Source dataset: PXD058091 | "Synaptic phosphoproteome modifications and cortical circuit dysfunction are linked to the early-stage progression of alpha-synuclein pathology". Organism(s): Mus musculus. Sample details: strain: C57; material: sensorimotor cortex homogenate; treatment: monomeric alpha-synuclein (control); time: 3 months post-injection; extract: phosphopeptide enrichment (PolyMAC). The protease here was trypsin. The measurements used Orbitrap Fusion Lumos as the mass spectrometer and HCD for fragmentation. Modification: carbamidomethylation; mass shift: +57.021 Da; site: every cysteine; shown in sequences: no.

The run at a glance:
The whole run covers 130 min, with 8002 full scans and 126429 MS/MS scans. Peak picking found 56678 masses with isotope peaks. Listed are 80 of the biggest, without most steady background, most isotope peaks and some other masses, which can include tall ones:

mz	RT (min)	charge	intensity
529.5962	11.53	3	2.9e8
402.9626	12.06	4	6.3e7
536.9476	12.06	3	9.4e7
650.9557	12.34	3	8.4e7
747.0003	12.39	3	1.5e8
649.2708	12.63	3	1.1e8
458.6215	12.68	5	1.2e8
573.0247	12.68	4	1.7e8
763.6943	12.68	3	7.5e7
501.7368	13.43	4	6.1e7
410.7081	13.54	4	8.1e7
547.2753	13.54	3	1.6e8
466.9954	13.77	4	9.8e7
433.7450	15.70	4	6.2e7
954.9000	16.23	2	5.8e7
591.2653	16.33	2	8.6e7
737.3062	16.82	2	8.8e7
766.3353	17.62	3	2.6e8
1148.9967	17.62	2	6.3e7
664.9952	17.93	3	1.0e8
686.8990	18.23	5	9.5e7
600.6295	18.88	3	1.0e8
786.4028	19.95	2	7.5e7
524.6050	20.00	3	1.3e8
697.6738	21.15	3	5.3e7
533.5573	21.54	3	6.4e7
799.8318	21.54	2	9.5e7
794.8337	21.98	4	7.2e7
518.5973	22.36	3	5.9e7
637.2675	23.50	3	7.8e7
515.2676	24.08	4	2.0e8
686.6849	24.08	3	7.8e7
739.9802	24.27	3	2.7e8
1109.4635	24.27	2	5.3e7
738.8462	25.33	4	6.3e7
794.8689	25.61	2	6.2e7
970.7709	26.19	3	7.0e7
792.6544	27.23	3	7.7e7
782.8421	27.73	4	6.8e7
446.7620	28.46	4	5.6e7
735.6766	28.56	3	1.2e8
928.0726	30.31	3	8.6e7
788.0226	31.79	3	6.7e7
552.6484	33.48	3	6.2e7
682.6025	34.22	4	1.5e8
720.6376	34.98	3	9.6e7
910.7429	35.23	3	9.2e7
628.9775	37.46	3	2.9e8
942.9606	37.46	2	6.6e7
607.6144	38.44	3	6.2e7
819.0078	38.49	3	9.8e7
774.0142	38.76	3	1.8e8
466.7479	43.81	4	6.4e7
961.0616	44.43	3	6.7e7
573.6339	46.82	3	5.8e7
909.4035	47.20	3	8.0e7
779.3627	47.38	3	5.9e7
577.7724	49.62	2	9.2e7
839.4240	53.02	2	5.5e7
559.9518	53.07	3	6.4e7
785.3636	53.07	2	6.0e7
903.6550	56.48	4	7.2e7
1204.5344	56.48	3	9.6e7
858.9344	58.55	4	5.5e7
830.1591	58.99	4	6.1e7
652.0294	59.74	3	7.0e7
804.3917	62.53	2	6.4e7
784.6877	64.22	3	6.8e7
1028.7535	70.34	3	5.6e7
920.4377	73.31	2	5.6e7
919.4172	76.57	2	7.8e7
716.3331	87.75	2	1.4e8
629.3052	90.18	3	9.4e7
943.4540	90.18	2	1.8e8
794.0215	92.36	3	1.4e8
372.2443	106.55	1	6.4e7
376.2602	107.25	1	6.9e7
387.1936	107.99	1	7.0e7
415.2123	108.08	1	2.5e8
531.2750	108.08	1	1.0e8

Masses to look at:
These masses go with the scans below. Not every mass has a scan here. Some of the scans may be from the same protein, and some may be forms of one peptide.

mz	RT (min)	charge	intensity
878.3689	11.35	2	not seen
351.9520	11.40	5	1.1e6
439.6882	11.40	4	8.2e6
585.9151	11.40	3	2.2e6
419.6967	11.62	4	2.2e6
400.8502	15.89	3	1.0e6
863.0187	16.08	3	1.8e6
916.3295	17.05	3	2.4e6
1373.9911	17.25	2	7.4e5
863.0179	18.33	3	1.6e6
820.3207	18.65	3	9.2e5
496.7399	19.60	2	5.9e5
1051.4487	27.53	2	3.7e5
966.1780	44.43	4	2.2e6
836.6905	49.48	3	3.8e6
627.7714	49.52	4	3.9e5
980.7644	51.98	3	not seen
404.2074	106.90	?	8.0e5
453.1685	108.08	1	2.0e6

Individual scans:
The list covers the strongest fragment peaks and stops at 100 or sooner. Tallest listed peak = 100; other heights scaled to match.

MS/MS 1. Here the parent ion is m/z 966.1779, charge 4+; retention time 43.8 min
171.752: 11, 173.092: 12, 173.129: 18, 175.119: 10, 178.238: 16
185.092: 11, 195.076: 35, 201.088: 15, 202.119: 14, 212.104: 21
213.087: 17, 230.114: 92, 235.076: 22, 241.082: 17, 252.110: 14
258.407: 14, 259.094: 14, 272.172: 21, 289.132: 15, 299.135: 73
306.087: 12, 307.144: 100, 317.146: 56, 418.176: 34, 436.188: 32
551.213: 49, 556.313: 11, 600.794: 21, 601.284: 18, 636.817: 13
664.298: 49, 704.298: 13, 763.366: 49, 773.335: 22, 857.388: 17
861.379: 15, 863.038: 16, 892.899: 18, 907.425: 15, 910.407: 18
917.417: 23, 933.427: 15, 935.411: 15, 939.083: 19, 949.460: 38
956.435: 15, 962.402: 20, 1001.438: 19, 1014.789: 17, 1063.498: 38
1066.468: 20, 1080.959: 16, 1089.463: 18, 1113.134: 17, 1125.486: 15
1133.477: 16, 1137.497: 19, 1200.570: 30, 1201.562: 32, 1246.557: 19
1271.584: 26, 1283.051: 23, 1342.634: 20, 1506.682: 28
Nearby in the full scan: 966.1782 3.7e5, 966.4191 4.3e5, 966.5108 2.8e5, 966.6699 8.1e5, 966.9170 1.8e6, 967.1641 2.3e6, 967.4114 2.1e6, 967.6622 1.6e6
Possible sequences:
- TQSIYDDKNHRES[Phospho]NSNQCVYAAHNSVVIDECK | low, 40%
- TQSIYDDKNHRESNS[Phospho]NQCVYAAHNSVVIDECK | low, 40%
- TQSIYDDKNHRESNSNQCVY[Phospho]AAHNSVVIDECK | very low, 5%
- none of these | very low, 15%
The site of the modification is ambiguous.
Source protein: Excitatory amino acid transporter 2 (Slc1a2, P43006)
Labelled peaks, taking the likeliest candidate: {"202.119": "a2", "212.104": "b2-18", "213.087": "b2-17", "230.114": "b2", "252.110": "internal NH", "289.132": "y2-18", "299.135": "b3-18", "307.144": "y2", "317.146": "b3", "418.176": "y3-18", "436.188": "y3", "551.213": "y4", "600.794": "y10^2", "664.298": "y5", "763.366": "y6", "933.427": "b8-18", "949.460": "y8", "1063.498": "y9", "1200.570": "y10", "1342.634": "y12"}

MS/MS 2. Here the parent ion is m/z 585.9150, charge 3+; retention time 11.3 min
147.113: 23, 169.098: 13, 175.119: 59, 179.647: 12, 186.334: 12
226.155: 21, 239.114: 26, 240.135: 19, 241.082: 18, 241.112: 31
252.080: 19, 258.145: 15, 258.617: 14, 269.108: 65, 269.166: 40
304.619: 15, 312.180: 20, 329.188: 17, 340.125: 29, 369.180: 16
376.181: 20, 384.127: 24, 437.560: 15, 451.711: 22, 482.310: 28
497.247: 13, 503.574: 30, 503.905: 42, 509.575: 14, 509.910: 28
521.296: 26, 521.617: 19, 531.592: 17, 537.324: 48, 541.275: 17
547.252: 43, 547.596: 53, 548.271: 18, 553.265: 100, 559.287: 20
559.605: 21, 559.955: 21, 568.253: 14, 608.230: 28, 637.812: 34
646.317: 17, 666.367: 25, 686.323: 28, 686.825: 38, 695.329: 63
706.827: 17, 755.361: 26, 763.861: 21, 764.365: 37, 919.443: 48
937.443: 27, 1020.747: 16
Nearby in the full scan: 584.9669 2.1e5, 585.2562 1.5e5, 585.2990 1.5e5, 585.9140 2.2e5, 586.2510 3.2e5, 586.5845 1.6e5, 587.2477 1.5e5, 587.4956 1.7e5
Possible sequences:
- MHDSHLSS[Phospho]DEPKHR | low, 55%
- MHDSHLS[Phospho]SDEPKHR | low, 45%
The site of the modification is ambiguous.
Source protein: Excitatory amino acid transporter 2 (Slc1a2, P43006)
Labelled peaks, taking the likeliest candidate: {"175.119": "y1", "226.155": "internal PK", "241.112": "a2", "269.108": "b2", "269.166": "y4^2", "304.619": "b5^2", "312.180": "y2", "340.125": "internal HDS", "384.127": "b3", "537.324": "y4", "553.265": "p-98^3", "608.230": "b5", "637.812": "y11-98^2", "666.367": "y5", "695.329": "y12-98^2", "763.861": "y13-98^2", "764.365": "y6-17", "937.443": "y8-98"}

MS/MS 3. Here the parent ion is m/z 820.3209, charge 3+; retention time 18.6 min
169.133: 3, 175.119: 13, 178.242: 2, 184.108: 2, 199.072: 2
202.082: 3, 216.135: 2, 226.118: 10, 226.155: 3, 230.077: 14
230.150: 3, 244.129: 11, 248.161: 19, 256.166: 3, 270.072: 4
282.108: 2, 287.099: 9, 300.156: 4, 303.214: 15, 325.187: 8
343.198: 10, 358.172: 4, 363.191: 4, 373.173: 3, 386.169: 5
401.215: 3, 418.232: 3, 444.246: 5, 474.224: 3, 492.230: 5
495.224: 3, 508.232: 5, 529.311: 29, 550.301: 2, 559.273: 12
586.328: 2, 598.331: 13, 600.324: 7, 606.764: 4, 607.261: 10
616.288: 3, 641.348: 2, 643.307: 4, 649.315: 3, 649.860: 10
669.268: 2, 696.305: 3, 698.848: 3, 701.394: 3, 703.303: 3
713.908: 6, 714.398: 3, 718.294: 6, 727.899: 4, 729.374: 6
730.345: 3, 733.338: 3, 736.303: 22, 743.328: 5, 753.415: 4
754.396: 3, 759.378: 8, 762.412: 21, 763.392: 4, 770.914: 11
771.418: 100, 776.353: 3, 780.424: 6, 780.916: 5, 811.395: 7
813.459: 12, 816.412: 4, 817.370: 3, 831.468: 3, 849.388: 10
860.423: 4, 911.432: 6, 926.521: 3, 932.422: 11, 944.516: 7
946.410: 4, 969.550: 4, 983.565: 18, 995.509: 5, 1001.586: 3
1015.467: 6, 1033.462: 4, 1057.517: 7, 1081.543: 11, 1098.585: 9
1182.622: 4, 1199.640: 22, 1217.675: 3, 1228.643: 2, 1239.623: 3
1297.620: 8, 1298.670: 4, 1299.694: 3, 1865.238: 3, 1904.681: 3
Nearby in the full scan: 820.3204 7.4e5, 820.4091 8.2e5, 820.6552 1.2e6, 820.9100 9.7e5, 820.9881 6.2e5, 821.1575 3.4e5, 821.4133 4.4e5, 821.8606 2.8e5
Possible sequences:
- NDGVKESSES[Phospho]TNTT[Phospho]IEDEDTK | low, 45%
- NDGVKESSES[Phospho]TNT[Phospho]TIEDEDTK | very low, 20%
- NDGVKESSEST[Phospho]NTT[Phospho]IEDEDTK | very low, 10%
- NDGVKESSES[Phospho]T[Phospho]NTTIEDEDTK | very low, 10%
- none of these | very low, 15%
The site of the modification is ambiguous.
Source protein: Calcium/calmodulin-dependent protein kinase type II subunit alpha (Camk2a, P11798)
Labelled peaks, taking the likeliest candidate: {"202.082": "a2", "230.077": "b2", "230.150": "y2-18", "248.161": "y2", "270.072": "b3-17", "287.099": "b3", "358.172": "a4", "363.191": "y3", "386.169": "b4", "444.246": "internal VKES", "474.224": "y4-18", "492.230": "y4", "607.261": "y5", "643.307": "b6", "718.294": "y6-18", "730.345": "b7", "736.303": "y6", "817.370": "b8", "849.388": "y7", "932.422": "y8-98", "946.410": "b9", "1033.462": "y9-98"}

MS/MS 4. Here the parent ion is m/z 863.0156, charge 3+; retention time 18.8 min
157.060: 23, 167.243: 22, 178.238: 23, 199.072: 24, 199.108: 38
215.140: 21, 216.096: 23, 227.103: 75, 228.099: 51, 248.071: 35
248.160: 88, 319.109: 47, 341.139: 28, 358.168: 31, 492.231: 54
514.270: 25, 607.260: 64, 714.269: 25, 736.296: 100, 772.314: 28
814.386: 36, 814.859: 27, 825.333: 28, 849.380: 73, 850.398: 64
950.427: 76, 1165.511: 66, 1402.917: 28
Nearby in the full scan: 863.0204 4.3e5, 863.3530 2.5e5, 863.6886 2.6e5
Possible sequences:
- KNDGVKES[Phospho]S[Phospho]ESTNTTIEDEDTK | very low, 25%
- KNDGVKESS[Phospho]ES[Phospho]TNTTIEDEDTK | very low, 15%
- KNDGVKES[Phospho]SES[Phospho]TNTTIEDEDTK | very low, 15%
- KNDGVKESS[Phospho]EST[Phospho]NTTIEDEDTK | very low, 10%
- none of these | very low, 35%
The site of the modification is ambiguous.
Source protein: Calcium/calmodulin-dependent protein kinase type II subunit alpha (Camk2a, P11798), if the peptide is right
Labelled peaks, taking the likeliest candidate: {"215.140": "internal TI", "216.096": "internal TN", "248.160": "y2", "341.139": "b3-17", "358.168": "b3", "492.231": "y4", "514.270": "b5", "607.260": "y5", "736.296": "y6", "825.333": "y14^2", "849.380": "y7", "950.427": "y8", "1165.511": "y10"}

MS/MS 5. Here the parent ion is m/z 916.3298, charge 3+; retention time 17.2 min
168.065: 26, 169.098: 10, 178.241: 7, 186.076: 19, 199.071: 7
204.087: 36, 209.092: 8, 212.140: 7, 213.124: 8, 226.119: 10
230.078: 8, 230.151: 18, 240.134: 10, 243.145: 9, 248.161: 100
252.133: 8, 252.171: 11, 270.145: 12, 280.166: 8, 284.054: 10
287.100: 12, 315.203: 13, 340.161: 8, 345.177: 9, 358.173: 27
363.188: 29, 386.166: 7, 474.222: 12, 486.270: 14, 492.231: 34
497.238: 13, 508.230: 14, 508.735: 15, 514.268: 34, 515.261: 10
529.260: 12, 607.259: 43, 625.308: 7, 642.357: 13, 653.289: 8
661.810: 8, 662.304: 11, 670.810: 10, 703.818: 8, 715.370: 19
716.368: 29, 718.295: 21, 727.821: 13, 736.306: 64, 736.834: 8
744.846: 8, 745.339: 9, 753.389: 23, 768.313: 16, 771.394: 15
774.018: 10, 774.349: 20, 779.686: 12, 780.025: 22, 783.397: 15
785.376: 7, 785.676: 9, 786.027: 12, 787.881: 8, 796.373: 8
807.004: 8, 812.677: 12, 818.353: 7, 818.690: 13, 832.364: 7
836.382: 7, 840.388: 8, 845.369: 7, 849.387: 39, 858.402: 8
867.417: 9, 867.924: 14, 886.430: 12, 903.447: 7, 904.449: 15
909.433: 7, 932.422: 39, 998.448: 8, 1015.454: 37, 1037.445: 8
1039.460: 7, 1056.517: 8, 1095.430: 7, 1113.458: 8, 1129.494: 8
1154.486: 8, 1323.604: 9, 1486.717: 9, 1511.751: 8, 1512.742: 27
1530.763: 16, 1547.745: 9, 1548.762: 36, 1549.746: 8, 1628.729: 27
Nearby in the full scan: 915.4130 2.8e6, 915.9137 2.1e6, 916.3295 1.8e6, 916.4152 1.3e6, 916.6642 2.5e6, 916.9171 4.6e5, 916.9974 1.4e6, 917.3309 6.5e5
Possible sequences:
- KNDGVKES[Phospho]SES[Phospho]T[Phospho]NTT[Phospho]IEDEDTK | very low, 25%
- KNDGVKESS[Phospho]ES[Phospho]T[Phospho]NTT[Phospho]IEDEDTK | very low, 15%
- KNDGVKES[Phospho]SES[Phospho]T[Phospho]NT[Phospho]TIEDEDTK | very low, 10%
- KNDGVKES[Phospho]S[Phospho]ES[Phospho]T[Phospho]NTTIEDEDTK | very low, 5%
- none of these | low, 45%
The site of the modification is ambiguous.
Source protein: Calcium/calmodulin-dependent protein kinase type II subunit alpha (Camk2a, P11798), if the peptide is right
Labelled peaks, taking the likeliest candidate: {"226.119": "b2-17", "230.151": "y2-18", "243.145": "b2", "248.161": "y2", "287.100": "internal NDG", "340.161": "b3-18", "345.177": "y3-18", "358.173": "b3", "363.188": "y3", "386.166": "internal NDGV", "474.222": "y4-18", "486.270": "a5", "492.231": "y4", "497.238": "b5-17", "514.268": "b5", "607.259": "y5", "642.357": "b6", "718.295": "y6-18", "736.306": "y6", "753.389": "b7-18", "771.394": "b7", "832.364": "y7-17", "849.387": "y7", "932.422": "y8-98", "1154.486": "b10"}

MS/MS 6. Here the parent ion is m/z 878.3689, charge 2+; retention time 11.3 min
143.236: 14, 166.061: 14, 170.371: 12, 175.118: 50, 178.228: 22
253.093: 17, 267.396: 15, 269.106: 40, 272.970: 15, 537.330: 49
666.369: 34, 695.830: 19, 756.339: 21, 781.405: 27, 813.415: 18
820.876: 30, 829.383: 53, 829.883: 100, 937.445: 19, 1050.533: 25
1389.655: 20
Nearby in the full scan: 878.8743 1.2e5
Possible sequences:
- MHDSHLSS[Phospho]DEPKHR | low, 50%
- MHDSHLS[Phospho]SDEPKHR | low, 45%
The site of the modification is ambiguous.
Source protein: Excitatory amino acid transporter 2 (Slc1a2, P43006)
Labelled peaks, taking the likeliest candidate: {"175.118": "y1", "253.093": "internal HD", "269.106": "b2", "537.330": "y4", "666.369": "y5", "781.405": "y6", "829.383": "p-98^2", "829.883": "p-98^2 iso1", "937.445": "y8-98", "1050.533": "y9-98", "1389.655": "y12-98"}

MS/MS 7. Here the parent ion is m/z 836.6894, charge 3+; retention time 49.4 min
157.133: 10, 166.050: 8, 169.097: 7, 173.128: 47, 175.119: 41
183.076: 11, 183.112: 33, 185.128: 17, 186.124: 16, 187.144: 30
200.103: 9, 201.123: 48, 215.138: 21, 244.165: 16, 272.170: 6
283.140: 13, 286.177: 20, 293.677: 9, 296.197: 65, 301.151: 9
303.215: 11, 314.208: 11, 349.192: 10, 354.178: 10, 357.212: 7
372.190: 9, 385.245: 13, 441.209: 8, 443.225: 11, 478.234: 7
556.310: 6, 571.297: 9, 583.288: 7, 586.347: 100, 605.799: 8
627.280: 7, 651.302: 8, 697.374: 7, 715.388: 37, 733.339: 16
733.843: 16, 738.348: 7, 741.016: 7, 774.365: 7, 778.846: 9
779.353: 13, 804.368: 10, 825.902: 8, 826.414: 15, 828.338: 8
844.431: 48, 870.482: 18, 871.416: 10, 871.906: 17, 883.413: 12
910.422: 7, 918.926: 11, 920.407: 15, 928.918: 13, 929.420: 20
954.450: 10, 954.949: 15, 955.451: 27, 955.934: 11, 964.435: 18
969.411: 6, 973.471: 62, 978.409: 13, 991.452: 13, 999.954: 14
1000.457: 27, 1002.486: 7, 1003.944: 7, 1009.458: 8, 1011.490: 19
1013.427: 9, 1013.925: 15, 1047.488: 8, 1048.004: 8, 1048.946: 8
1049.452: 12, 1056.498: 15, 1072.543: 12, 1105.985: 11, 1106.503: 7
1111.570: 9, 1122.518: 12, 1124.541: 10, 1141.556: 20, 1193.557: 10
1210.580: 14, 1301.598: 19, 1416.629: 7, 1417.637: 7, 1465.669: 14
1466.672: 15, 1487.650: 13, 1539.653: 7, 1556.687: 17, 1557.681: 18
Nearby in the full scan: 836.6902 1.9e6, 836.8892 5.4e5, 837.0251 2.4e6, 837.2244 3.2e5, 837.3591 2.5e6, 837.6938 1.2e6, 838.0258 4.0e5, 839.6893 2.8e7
Possible sequences:
- VTLAAN[Deamidated]GKS[Phospho]ADCS[Phospho]VEEEPWKR | high, 90%
Source protein: Excitatory amino acid transporter 2 (Slc1a2, P43006)
Labelled peaks: {"157.133": "internal LA-28", "173.128": "a2", "175.119": "y1", "183.112": "b2-18", "185.128": "internal LA", "186.124": "internal GK", "187.144": "internal TL-28", "201.123": "b2", "215.138": "internal TL", "286.177": "internal TLA", "293.677": "y4^2", "296.197": "b3-18", "301.151": "internal N[Deamidated]GK", "303.215": "y2", "314.208": "b3", "349.192": "y5-18^2", "357.212": "internal TLAA", "372.190": "internal AN[Deamidated]GK", "385.245": "b4", "478.234": "y7-18^2", "586.347": "y4", "651.302": "y10-98^2", "697.374": "y5-18", "715.388": "y5", "826.414": "y6-18", "844.431": "y6", "973.471": "y7", "1013.427": "y17-98^2", "1013.925": "y17-98^2 iso1", "1048.946": "y18-98^2", "1049.452": "y18-98^2 iso1", "1072.543": "y8", "1141.556": "y9-98", "1301.598": "y10-98", "1416.629": "y11-98", "1417.637": "y11-98 iso1", "1487.650": "y12-98"}

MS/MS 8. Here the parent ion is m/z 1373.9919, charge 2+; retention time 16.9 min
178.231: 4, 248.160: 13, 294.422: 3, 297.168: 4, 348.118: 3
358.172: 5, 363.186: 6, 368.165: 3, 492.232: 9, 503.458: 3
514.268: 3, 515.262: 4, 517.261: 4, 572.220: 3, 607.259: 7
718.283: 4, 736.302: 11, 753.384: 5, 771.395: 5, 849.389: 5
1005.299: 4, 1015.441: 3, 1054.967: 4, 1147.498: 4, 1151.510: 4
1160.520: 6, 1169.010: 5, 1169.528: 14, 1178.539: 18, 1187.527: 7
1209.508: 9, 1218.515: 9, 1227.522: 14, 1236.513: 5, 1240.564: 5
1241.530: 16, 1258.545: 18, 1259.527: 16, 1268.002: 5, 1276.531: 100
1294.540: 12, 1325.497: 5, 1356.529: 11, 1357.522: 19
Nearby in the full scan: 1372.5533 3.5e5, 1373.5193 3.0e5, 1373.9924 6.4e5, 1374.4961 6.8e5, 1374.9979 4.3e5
Possible sequences:
- KNDGVKES[Phospho]S[Phospho]ES[Phospho]TNT[Phospho]TIEDEDTK | very low, 10%
- KNDGVKESS[Phospho]ES[Phospho]T[Phospho]NT[Phospho]TIEDEDTK | very low, 10%
- KNDGVKES[Phospho]S[Phospho]ES[Phospho]TNTT[Phospho]IEDEDTK | very low, 10%
- KNDGVKESS[Phospho]ES[Phospho]T[Phospho]NTT[Phospho]IEDEDTK | very low, 10%
- none of these | low, 60%
The site of the modification is ambiguous.
Source protein: Calcium/calmodulin-dependent protein kinase type II subunit alpha (Camk2a, P11798), if the peptide is right
Labelled peaks, taking the likeliest candidate: {"248.160": "y2", "358.172": "b3", "363.186": "y3", "492.232": "y4", "514.268": "b5", "607.259": "y5", "718.283": "y6-18", "736.302": "y6", "753.384": "b7-18", "771.395": "b7", "849.389": "y7", "1147.498": "y10-98"}

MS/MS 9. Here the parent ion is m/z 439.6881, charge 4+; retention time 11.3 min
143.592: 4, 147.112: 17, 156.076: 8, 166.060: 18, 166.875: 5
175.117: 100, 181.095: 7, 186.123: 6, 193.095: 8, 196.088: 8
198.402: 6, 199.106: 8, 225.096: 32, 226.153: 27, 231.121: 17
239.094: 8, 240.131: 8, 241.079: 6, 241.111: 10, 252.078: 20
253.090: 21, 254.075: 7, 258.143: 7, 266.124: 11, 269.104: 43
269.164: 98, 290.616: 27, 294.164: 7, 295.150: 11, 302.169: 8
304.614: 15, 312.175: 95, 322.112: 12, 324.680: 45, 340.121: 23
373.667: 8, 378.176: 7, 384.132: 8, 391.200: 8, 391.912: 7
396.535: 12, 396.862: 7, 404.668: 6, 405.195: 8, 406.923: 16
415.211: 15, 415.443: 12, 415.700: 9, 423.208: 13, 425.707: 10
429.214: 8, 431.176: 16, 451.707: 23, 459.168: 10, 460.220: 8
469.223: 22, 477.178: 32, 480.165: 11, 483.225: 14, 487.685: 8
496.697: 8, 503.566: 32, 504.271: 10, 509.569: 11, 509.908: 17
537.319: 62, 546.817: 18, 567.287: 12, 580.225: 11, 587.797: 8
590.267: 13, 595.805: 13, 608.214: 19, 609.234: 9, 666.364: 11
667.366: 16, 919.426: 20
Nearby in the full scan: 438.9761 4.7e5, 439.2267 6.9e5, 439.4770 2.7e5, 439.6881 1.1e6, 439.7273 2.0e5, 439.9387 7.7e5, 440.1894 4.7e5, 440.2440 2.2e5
Possible sequences:
- MHDSHLSS[Phospho]DEPKHR | high, 95%
Source protein: Excitatory amino acid transporter 2 (Slc1a2, P43006)
Labelled peaks: {"175.117": "y1", "225.096": "internal SH", "226.153": "internal PK", "241.111": "b6^3", "253.090": "internal HD", "269.104": "b2", "269.164": "y4^2", "294.164": "y2-18", "295.150": "y2-17", "304.614": "b5^2", "312.175": "y2", "322.112": "internal HDS-18", "324.680": "y5-18^2", "340.121": "internal HDS", "384.132": "b3", "391.200": "y6^2", "404.668": "b7^2", "406.923": "y13^4", "425.707": "y7-98^2", "469.223": "y8-98^2", "477.178": "internal HDSH", "496.697": "b9-98^2", "537.319": "y4", "580.225": "a5", "608.214": "b5", "666.364": "y5"}

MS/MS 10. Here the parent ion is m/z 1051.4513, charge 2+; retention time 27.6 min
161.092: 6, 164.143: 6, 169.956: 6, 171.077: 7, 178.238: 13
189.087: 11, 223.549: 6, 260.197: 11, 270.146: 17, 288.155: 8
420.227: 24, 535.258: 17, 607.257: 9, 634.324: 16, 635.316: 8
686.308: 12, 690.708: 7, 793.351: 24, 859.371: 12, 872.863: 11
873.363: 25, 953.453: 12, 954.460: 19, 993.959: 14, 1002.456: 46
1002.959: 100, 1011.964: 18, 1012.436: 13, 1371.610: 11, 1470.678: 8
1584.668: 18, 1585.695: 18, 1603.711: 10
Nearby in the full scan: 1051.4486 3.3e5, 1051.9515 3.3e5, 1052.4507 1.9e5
Possible sequences:
- STVAS[Phospho]CMHRQETVDCLK | low, 55%
- STVASCMHRQET[Phospho]VDCLK | very low, 35%
The site of the modification is ambiguous.
Source protein: Calcium/calmodulin-dependent protein kinase type II subunit alpha (Camk2a, P11798)
Labelled peaks, taking the likeliest candidate: {"161.092": "a2", "171.077": "b2-18", "189.087": "b2", "260.197": "y2", "270.146": "b3-18", "288.155": "b3", "420.227": "y3", "535.258": "y4", "634.324": "y5", "872.863": "b15-98^2", "1002.456": "p-98^2", "1002.959": "p-98^2 iso1", "1012.436": "b9-98"}

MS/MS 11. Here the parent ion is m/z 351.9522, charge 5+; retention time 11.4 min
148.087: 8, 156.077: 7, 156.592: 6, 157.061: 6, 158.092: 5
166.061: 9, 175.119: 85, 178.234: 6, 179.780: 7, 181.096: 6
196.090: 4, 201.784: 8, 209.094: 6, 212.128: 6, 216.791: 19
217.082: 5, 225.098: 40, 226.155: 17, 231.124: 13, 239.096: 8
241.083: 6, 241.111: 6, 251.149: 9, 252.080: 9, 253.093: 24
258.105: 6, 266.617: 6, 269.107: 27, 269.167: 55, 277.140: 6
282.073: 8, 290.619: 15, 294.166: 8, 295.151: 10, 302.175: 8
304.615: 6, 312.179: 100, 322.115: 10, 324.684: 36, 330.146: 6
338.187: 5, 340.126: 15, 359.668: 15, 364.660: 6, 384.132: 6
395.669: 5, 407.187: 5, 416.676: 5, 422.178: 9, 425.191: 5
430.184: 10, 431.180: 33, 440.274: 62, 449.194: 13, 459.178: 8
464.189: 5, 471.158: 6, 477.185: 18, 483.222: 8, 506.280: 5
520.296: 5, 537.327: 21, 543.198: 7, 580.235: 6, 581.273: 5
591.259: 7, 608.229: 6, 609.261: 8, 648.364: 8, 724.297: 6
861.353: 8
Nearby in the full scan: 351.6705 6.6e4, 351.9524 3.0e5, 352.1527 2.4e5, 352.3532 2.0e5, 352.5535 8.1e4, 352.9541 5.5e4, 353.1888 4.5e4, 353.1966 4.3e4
The same neutral mass as scan 9, at another charge and at about the same time. A modification may sit on another residue here, which would move the fragments between the two sites. The peaks in common include that scan's b2, b3, b5^2, b6^3, y1, y2, y4 and y4^2.
Possible sequences:
- MHDSHLS[Phospho]SDEPKHR | moderate, 70%
- MHDSHLSS[Phospho]DEPKHR | very low, 25%
The site of the modification is ambiguous.
Source protein: Excitatory amino acid transporter 2 (Slc1a2, P43006)
Labelled peaks, taking the likeliest candidate: {"156.592": "y2^2", "158.092": "y1-17", "175.119": "y1", "179.780": "y4^3", "212.128": "y3-17^2", "225.098": "internal SH", "226.155": "internal PK", "241.111": "b6^3", "251.149": "internal HL", "253.093": "internal HD", "269.107": "b2", "269.167": "y4^2", "294.166": "y2-18", "295.151": "y2-17", "304.615": "b5^2", "312.179": "y2", "322.115": "internal HDS-18", "324.684": "y5-18^2", "340.126": "internal HDS", "384.132": "b3", "395.669": "b7-98^2", "440.274": "y3", "477.185": "internal HDSH", "520.296": "y4-17", "537.327": "y4", "580.235": "a5", "608.229": "b5", "648.364": "y5-18"}

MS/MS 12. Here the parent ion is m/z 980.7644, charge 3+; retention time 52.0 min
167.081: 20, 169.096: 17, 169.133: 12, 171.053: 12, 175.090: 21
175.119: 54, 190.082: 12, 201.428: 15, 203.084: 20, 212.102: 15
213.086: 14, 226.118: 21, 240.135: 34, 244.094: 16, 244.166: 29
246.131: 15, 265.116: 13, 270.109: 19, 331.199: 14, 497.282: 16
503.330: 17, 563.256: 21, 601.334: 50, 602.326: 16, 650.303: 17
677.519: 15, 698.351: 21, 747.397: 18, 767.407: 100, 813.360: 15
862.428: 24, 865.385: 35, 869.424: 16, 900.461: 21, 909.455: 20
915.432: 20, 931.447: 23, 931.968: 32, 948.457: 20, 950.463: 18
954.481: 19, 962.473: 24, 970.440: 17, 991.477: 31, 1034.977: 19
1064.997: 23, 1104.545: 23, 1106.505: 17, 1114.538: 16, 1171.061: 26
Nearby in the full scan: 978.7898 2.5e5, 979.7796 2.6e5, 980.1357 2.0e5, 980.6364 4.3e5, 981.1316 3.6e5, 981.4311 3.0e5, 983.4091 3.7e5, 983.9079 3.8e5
Possible sequences:
- S[Phospho]SSSVQLMESSESTNTTIEDEDTKVR | very low, 10%
- SSSS[Phospho]VQLMESSESTNTTIEDEDTKVR | very low, 10%
- SSSSVQLMESSES[Phospho]TNTTIEDEDTKVR | very low, 10%
- SSS[Phospho]SVQLMESSESTNTTIEDEDTKVR | very low, 10%
- none of these | low, 60%
The site of the modification is ambiguous.
Source protein: a variant or close relative of Calcium/calmodulin-dependent protein kinase type II subunit alpha (Camk2a, P11798), if the peptide is right
Labelled peaks, taking the likeliest candidate: {"175.119": "y1", "244.094": "b3-98", "503.330": "y4", "601.334": "y5-17", "747.397": "y6", "862.428": "y7", "869.424": "y15^2", "991.477": "y8", "1104.545": "y9"}

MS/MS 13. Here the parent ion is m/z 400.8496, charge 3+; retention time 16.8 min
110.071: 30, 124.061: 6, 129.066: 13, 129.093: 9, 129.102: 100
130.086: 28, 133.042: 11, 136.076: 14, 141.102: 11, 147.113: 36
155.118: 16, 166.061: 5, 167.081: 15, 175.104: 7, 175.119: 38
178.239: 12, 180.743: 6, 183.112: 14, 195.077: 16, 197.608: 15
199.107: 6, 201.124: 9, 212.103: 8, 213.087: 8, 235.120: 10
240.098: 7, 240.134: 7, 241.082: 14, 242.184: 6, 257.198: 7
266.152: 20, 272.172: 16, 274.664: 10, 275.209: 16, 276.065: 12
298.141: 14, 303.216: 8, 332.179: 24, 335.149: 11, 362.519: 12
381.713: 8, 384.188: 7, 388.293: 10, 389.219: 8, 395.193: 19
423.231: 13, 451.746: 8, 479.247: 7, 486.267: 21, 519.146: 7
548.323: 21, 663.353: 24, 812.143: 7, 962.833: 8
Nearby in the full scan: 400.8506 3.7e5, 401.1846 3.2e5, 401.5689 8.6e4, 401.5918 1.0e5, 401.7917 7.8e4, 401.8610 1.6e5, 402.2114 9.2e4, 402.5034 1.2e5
Possible sequences:
- QET[Phospho]VDCLKK | very high, 99%
Source protein: Calcium/calmodulin-dependent protein kinase type II subunit alpha (Camk2a, P11798) (or a close relative)
Labelled peaks: {"129.102": "y1-18", "130.086": "y1-17", "133.042": "immonium C(cam)", "147.113": "y1", "240.098": "b2-18", "241.082": "b2-17", "257.198": "y2-18", "266.152": "y4-17^2", "274.664": "y4^2", "275.209": "y2", "332.179": "y5^2", "381.713": "y6^2", "388.293": "y3", "423.231": "y7-98^2", "548.323": "y4", "663.353": "y5"}

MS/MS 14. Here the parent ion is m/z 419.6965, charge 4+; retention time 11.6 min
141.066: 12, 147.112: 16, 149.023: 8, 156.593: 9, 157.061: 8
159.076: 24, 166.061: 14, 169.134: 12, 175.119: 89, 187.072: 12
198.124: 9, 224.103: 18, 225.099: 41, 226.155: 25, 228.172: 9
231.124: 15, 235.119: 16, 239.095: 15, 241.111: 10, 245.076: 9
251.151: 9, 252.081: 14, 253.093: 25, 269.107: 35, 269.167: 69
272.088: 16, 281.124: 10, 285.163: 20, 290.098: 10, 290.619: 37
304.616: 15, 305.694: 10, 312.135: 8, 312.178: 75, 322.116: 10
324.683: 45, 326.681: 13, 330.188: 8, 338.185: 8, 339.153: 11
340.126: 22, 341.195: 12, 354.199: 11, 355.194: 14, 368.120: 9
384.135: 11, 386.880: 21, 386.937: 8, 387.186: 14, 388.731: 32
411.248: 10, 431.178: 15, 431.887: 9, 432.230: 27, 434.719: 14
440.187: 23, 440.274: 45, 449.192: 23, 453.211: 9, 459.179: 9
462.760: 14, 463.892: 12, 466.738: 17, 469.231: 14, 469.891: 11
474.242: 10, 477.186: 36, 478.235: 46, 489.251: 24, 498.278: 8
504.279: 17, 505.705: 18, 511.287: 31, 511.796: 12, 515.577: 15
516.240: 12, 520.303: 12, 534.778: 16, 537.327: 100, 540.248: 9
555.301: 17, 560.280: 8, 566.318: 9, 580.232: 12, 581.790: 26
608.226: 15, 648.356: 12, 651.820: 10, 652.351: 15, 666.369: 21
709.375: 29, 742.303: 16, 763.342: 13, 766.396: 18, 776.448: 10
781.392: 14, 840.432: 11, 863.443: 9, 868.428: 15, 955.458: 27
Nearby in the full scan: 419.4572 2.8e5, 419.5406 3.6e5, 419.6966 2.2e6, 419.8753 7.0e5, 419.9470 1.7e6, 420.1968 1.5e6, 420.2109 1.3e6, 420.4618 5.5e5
Compared with scan 9, the neutral mass is about 79.97 Da lighter. Shared peaks include that scan's b5, b5^2, b6^3, y1, y2, y4, y4^2 and y5. Shifted by that mass, divided by the ion's charge: scan 9's y13^4 to 386.937.
Possible sequences:
- MHDSHLSSDEPKHR | very high, 99%
Source protein: Excitatory amino acid transporter 2 (Slc1a2, P43006)
Labelled peaks: {"156.593": "y2^2", "175.119": "y1", "241.111": "b6^3", "269.107": "b2", "269.167": "y4^2", "272.088": "internal SSD-18", "290.098": "internal SSD", "304.616": "b5^2", "312.178": "y2", "322.116": "internal HDS-18", "324.683": "y5-18^2", "338.185": "internal SHL", "340.126": "internal HDS", "384.135": "b3", "386.937": "y13^4", "387.186": "y13^4 iso1", "434.719": "y7^2", "440.274": "y3", "453.211": "internal DSHL", "469.231": "y8-18^2", "469.891": "y12^3", "477.186": "internal HDSH", "478.235": "y8^2", "505.705": "b9^2", "515.577": "y13^3", "520.303": "y4-17", "534.778": "y9^2", "537.327": "y4", "580.232": "a5", "608.226": "b5", "648.356": "y5-18", "666.369": "y5", "781.392": "y6", "868.428": "y7", "955.458": "y8"}

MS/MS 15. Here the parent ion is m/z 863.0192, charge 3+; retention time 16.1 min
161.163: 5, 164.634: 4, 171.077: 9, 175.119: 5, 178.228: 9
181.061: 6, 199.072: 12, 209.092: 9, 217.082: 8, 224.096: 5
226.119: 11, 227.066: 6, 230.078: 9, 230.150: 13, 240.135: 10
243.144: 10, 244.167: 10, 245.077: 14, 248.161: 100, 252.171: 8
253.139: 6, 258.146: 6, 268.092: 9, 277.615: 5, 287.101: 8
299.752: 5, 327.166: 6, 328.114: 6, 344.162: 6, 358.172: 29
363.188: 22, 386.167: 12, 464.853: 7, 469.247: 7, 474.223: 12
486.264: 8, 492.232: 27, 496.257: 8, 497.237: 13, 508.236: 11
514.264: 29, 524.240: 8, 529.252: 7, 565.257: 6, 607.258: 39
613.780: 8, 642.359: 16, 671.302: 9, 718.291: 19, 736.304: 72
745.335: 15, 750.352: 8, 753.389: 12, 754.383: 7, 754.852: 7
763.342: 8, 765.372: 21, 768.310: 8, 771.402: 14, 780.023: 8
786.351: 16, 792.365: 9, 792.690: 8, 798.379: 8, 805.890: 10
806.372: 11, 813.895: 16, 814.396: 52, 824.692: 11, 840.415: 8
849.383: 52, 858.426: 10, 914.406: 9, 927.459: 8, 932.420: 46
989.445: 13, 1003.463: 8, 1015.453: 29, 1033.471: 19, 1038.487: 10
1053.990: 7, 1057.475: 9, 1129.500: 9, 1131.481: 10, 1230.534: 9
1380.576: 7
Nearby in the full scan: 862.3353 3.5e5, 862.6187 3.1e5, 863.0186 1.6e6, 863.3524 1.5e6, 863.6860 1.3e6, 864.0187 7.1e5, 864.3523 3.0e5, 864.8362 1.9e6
Possible sequences:
- KNDGVKESSES[Phospho]TNTT[Phospho]IEDEDTK | very low, 25%
- KNDGVKESSEST[Phospho]NTT[Phospho]IEDEDTK | very low, 15%
- KNDGVKESS[Phospho]ESTNTT[Phospho]IEDEDTK | very low, 15%
- KNDGVKESSES[Phospho]TNT[Phospho]TIEDEDTK | very low, 10%
- none of these | very low, 35%
The site of the modification is ambiguous.
Source protein: Calcium/calmodulin-dependent protein kinase type II subunit alpha (Camk2a, P11798), if the peptide is right
Labelled peaks, taking the likeliest candidate: {"171.077": "b3-17^2", "199.072": "internal ES-18", "217.082": "internal ES", "226.119": "b2-17", "227.066": "internal ED-18", "230.078": "internal ND", "230.150": "y2-18", "240.135": "internal KE-18", "243.144": "b2", "245.077": "internal ED", "248.161": "y2", "258.146": "internal KE", "287.101": "internal NDG", "358.172": "b3", "363.188": "y3", "386.167": "internal NDGV", "474.223": "y4-18", "486.264": "a5", "492.232": "y4", "496.257": "b5-18", "497.237": "b5-17", "514.264": "b5", "607.258": "y5", "642.359": "b6", "718.291": "y6-18", "736.304": "y6", "753.389": "b7-18", "754.383": "b7-17", "771.402": "b7", "840.415": "b8-18", "849.383": "y7", "858.426": "b8", "927.459": "b9-18", "932.420": "y8-98", "1033.471": "y9-98", "1057.475": "b10-17"}

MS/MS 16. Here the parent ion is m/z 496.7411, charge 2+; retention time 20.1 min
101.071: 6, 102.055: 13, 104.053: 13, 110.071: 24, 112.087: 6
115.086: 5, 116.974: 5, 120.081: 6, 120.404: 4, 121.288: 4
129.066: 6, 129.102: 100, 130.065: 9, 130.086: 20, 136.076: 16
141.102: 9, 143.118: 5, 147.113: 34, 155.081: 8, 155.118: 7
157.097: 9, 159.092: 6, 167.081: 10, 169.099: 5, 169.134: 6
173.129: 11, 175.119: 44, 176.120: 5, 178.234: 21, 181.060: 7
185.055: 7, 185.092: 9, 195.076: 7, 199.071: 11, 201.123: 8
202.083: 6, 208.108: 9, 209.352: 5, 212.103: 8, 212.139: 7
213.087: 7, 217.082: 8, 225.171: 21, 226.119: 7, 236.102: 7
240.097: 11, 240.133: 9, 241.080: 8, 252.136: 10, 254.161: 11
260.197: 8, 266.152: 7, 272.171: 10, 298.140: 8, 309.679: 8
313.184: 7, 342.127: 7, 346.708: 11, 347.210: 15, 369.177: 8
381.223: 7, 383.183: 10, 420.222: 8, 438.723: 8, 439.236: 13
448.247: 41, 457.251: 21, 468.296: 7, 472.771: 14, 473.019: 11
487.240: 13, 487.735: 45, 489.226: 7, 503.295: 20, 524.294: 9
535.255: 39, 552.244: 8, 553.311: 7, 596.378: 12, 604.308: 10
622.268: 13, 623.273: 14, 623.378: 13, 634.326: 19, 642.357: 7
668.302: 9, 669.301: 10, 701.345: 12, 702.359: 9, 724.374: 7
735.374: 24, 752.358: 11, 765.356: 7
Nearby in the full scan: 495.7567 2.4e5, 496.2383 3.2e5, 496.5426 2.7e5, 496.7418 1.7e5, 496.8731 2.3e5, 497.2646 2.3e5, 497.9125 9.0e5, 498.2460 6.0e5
Possible sequences:
- QETVDCLK | very high, 99%
Source protein: Calcium/calmodulin-dependent protein kinase type II subunit alpha (Camk2a, P11798) (or a close relative)
Labelled peaks: {"101.071": "a1", "102.055": "immonium E", "129.102": "y1-18", "130.086": "y1-17", "147.113": "y1", "240.097": "b2-18", "241.080": "b2-17", "260.197": "y2", "342.127": "b3-17", "420.222": "y3", "487.735": "p-18^2", "535.255": "y4", "634.326": "y5", "735.374": "y6"}

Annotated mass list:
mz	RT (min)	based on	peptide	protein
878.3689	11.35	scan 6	MHDSHLSS[Phospho]DEPKHR (site uncertain)	Slc1a2
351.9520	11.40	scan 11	MHDSHLS[Phospho]SDEPKHR (site uncertain)	Slc1a2
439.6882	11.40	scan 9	MHDSHLSS[Phospho]DEPKHR	Slc1a2
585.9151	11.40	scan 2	MHDSHLSS[Phospho]DEPKHR (site uncertain)	Slc1a2
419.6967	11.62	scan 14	MHDSHLSSDEPKHR	Slc1a2
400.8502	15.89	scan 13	QET[Phospho]VDCLKK	Camk2a (or a close relative)
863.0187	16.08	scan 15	KNDGVKESSES[Phospho]TNTT[Phospho]IEDEDTK (only a guess)	Camk2a, if the peptide is right
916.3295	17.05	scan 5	KNDGVKES[Phospho]SES[Phospho]T[Phospho]NTT[Phospho]IEDEDTK (only a guess)	Camk2a, if the peptide is right
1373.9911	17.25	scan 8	KNDGVKES[Phospho]S[Phospho]ES[Phospho]TNT[Phospho]TIEDEDTK (only a guess)	Camk2a, if the peptide is right
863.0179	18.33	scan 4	KNDGVKES[Phospho]S[Phospho]ESTNTTIEDEDTK (only a guess)	Camk2a, if the peptide is right
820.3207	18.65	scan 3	NDGVKESSES[Phospho]TNTT[Phospho]IEDEDTK (site uncertain)	Camk2a
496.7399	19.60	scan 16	QETVDCLK	Camk2a (or a close relative)
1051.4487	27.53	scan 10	STVAS[Phospho]CMHRQETVDCLK (site uncertain)	Camk2a
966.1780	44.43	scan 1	TQSIYDDKNHRES[Phospho]NSNQCVYAAHNSVVIDECK (site uncertain)	Slc1a2
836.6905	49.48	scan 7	VTLAAN[Deamidated]GKS[Phospho]ADCS[Phospho]VEEEPWKR	Slc1a2
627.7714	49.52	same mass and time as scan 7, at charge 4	VTLAAN[Deamidated]GKS[Phospho]ADCS[Phospho]VEEEPWKR	Slc1a2
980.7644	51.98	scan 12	S[Phospho]SSSVQLMESSESTNTTIEDEDTKVR (only a guess)	a variant or close relative of Camk2a, if the peptide is right
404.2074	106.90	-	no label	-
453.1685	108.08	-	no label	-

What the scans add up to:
- Scans 1, 2, 6, 7, 9, 11 and 14: 3 peptides of Excitatory amino acid transporter 2 (Slc1a2, P43006). These scans cover residues 18-31 and 518-570 of its 572 residues.
- Scans 3, 10, 13 and 16: 4 peptides of Calcium/calmodulin-dependent protein kinase type II subunit alpha (Camk2a, P11798). These scans cover residues 275-292 and 324-344 of its 478 residues. 2 of the peptides could also come from a close relative. Scans 4, 5, 8, 12 and 15 may belong here too.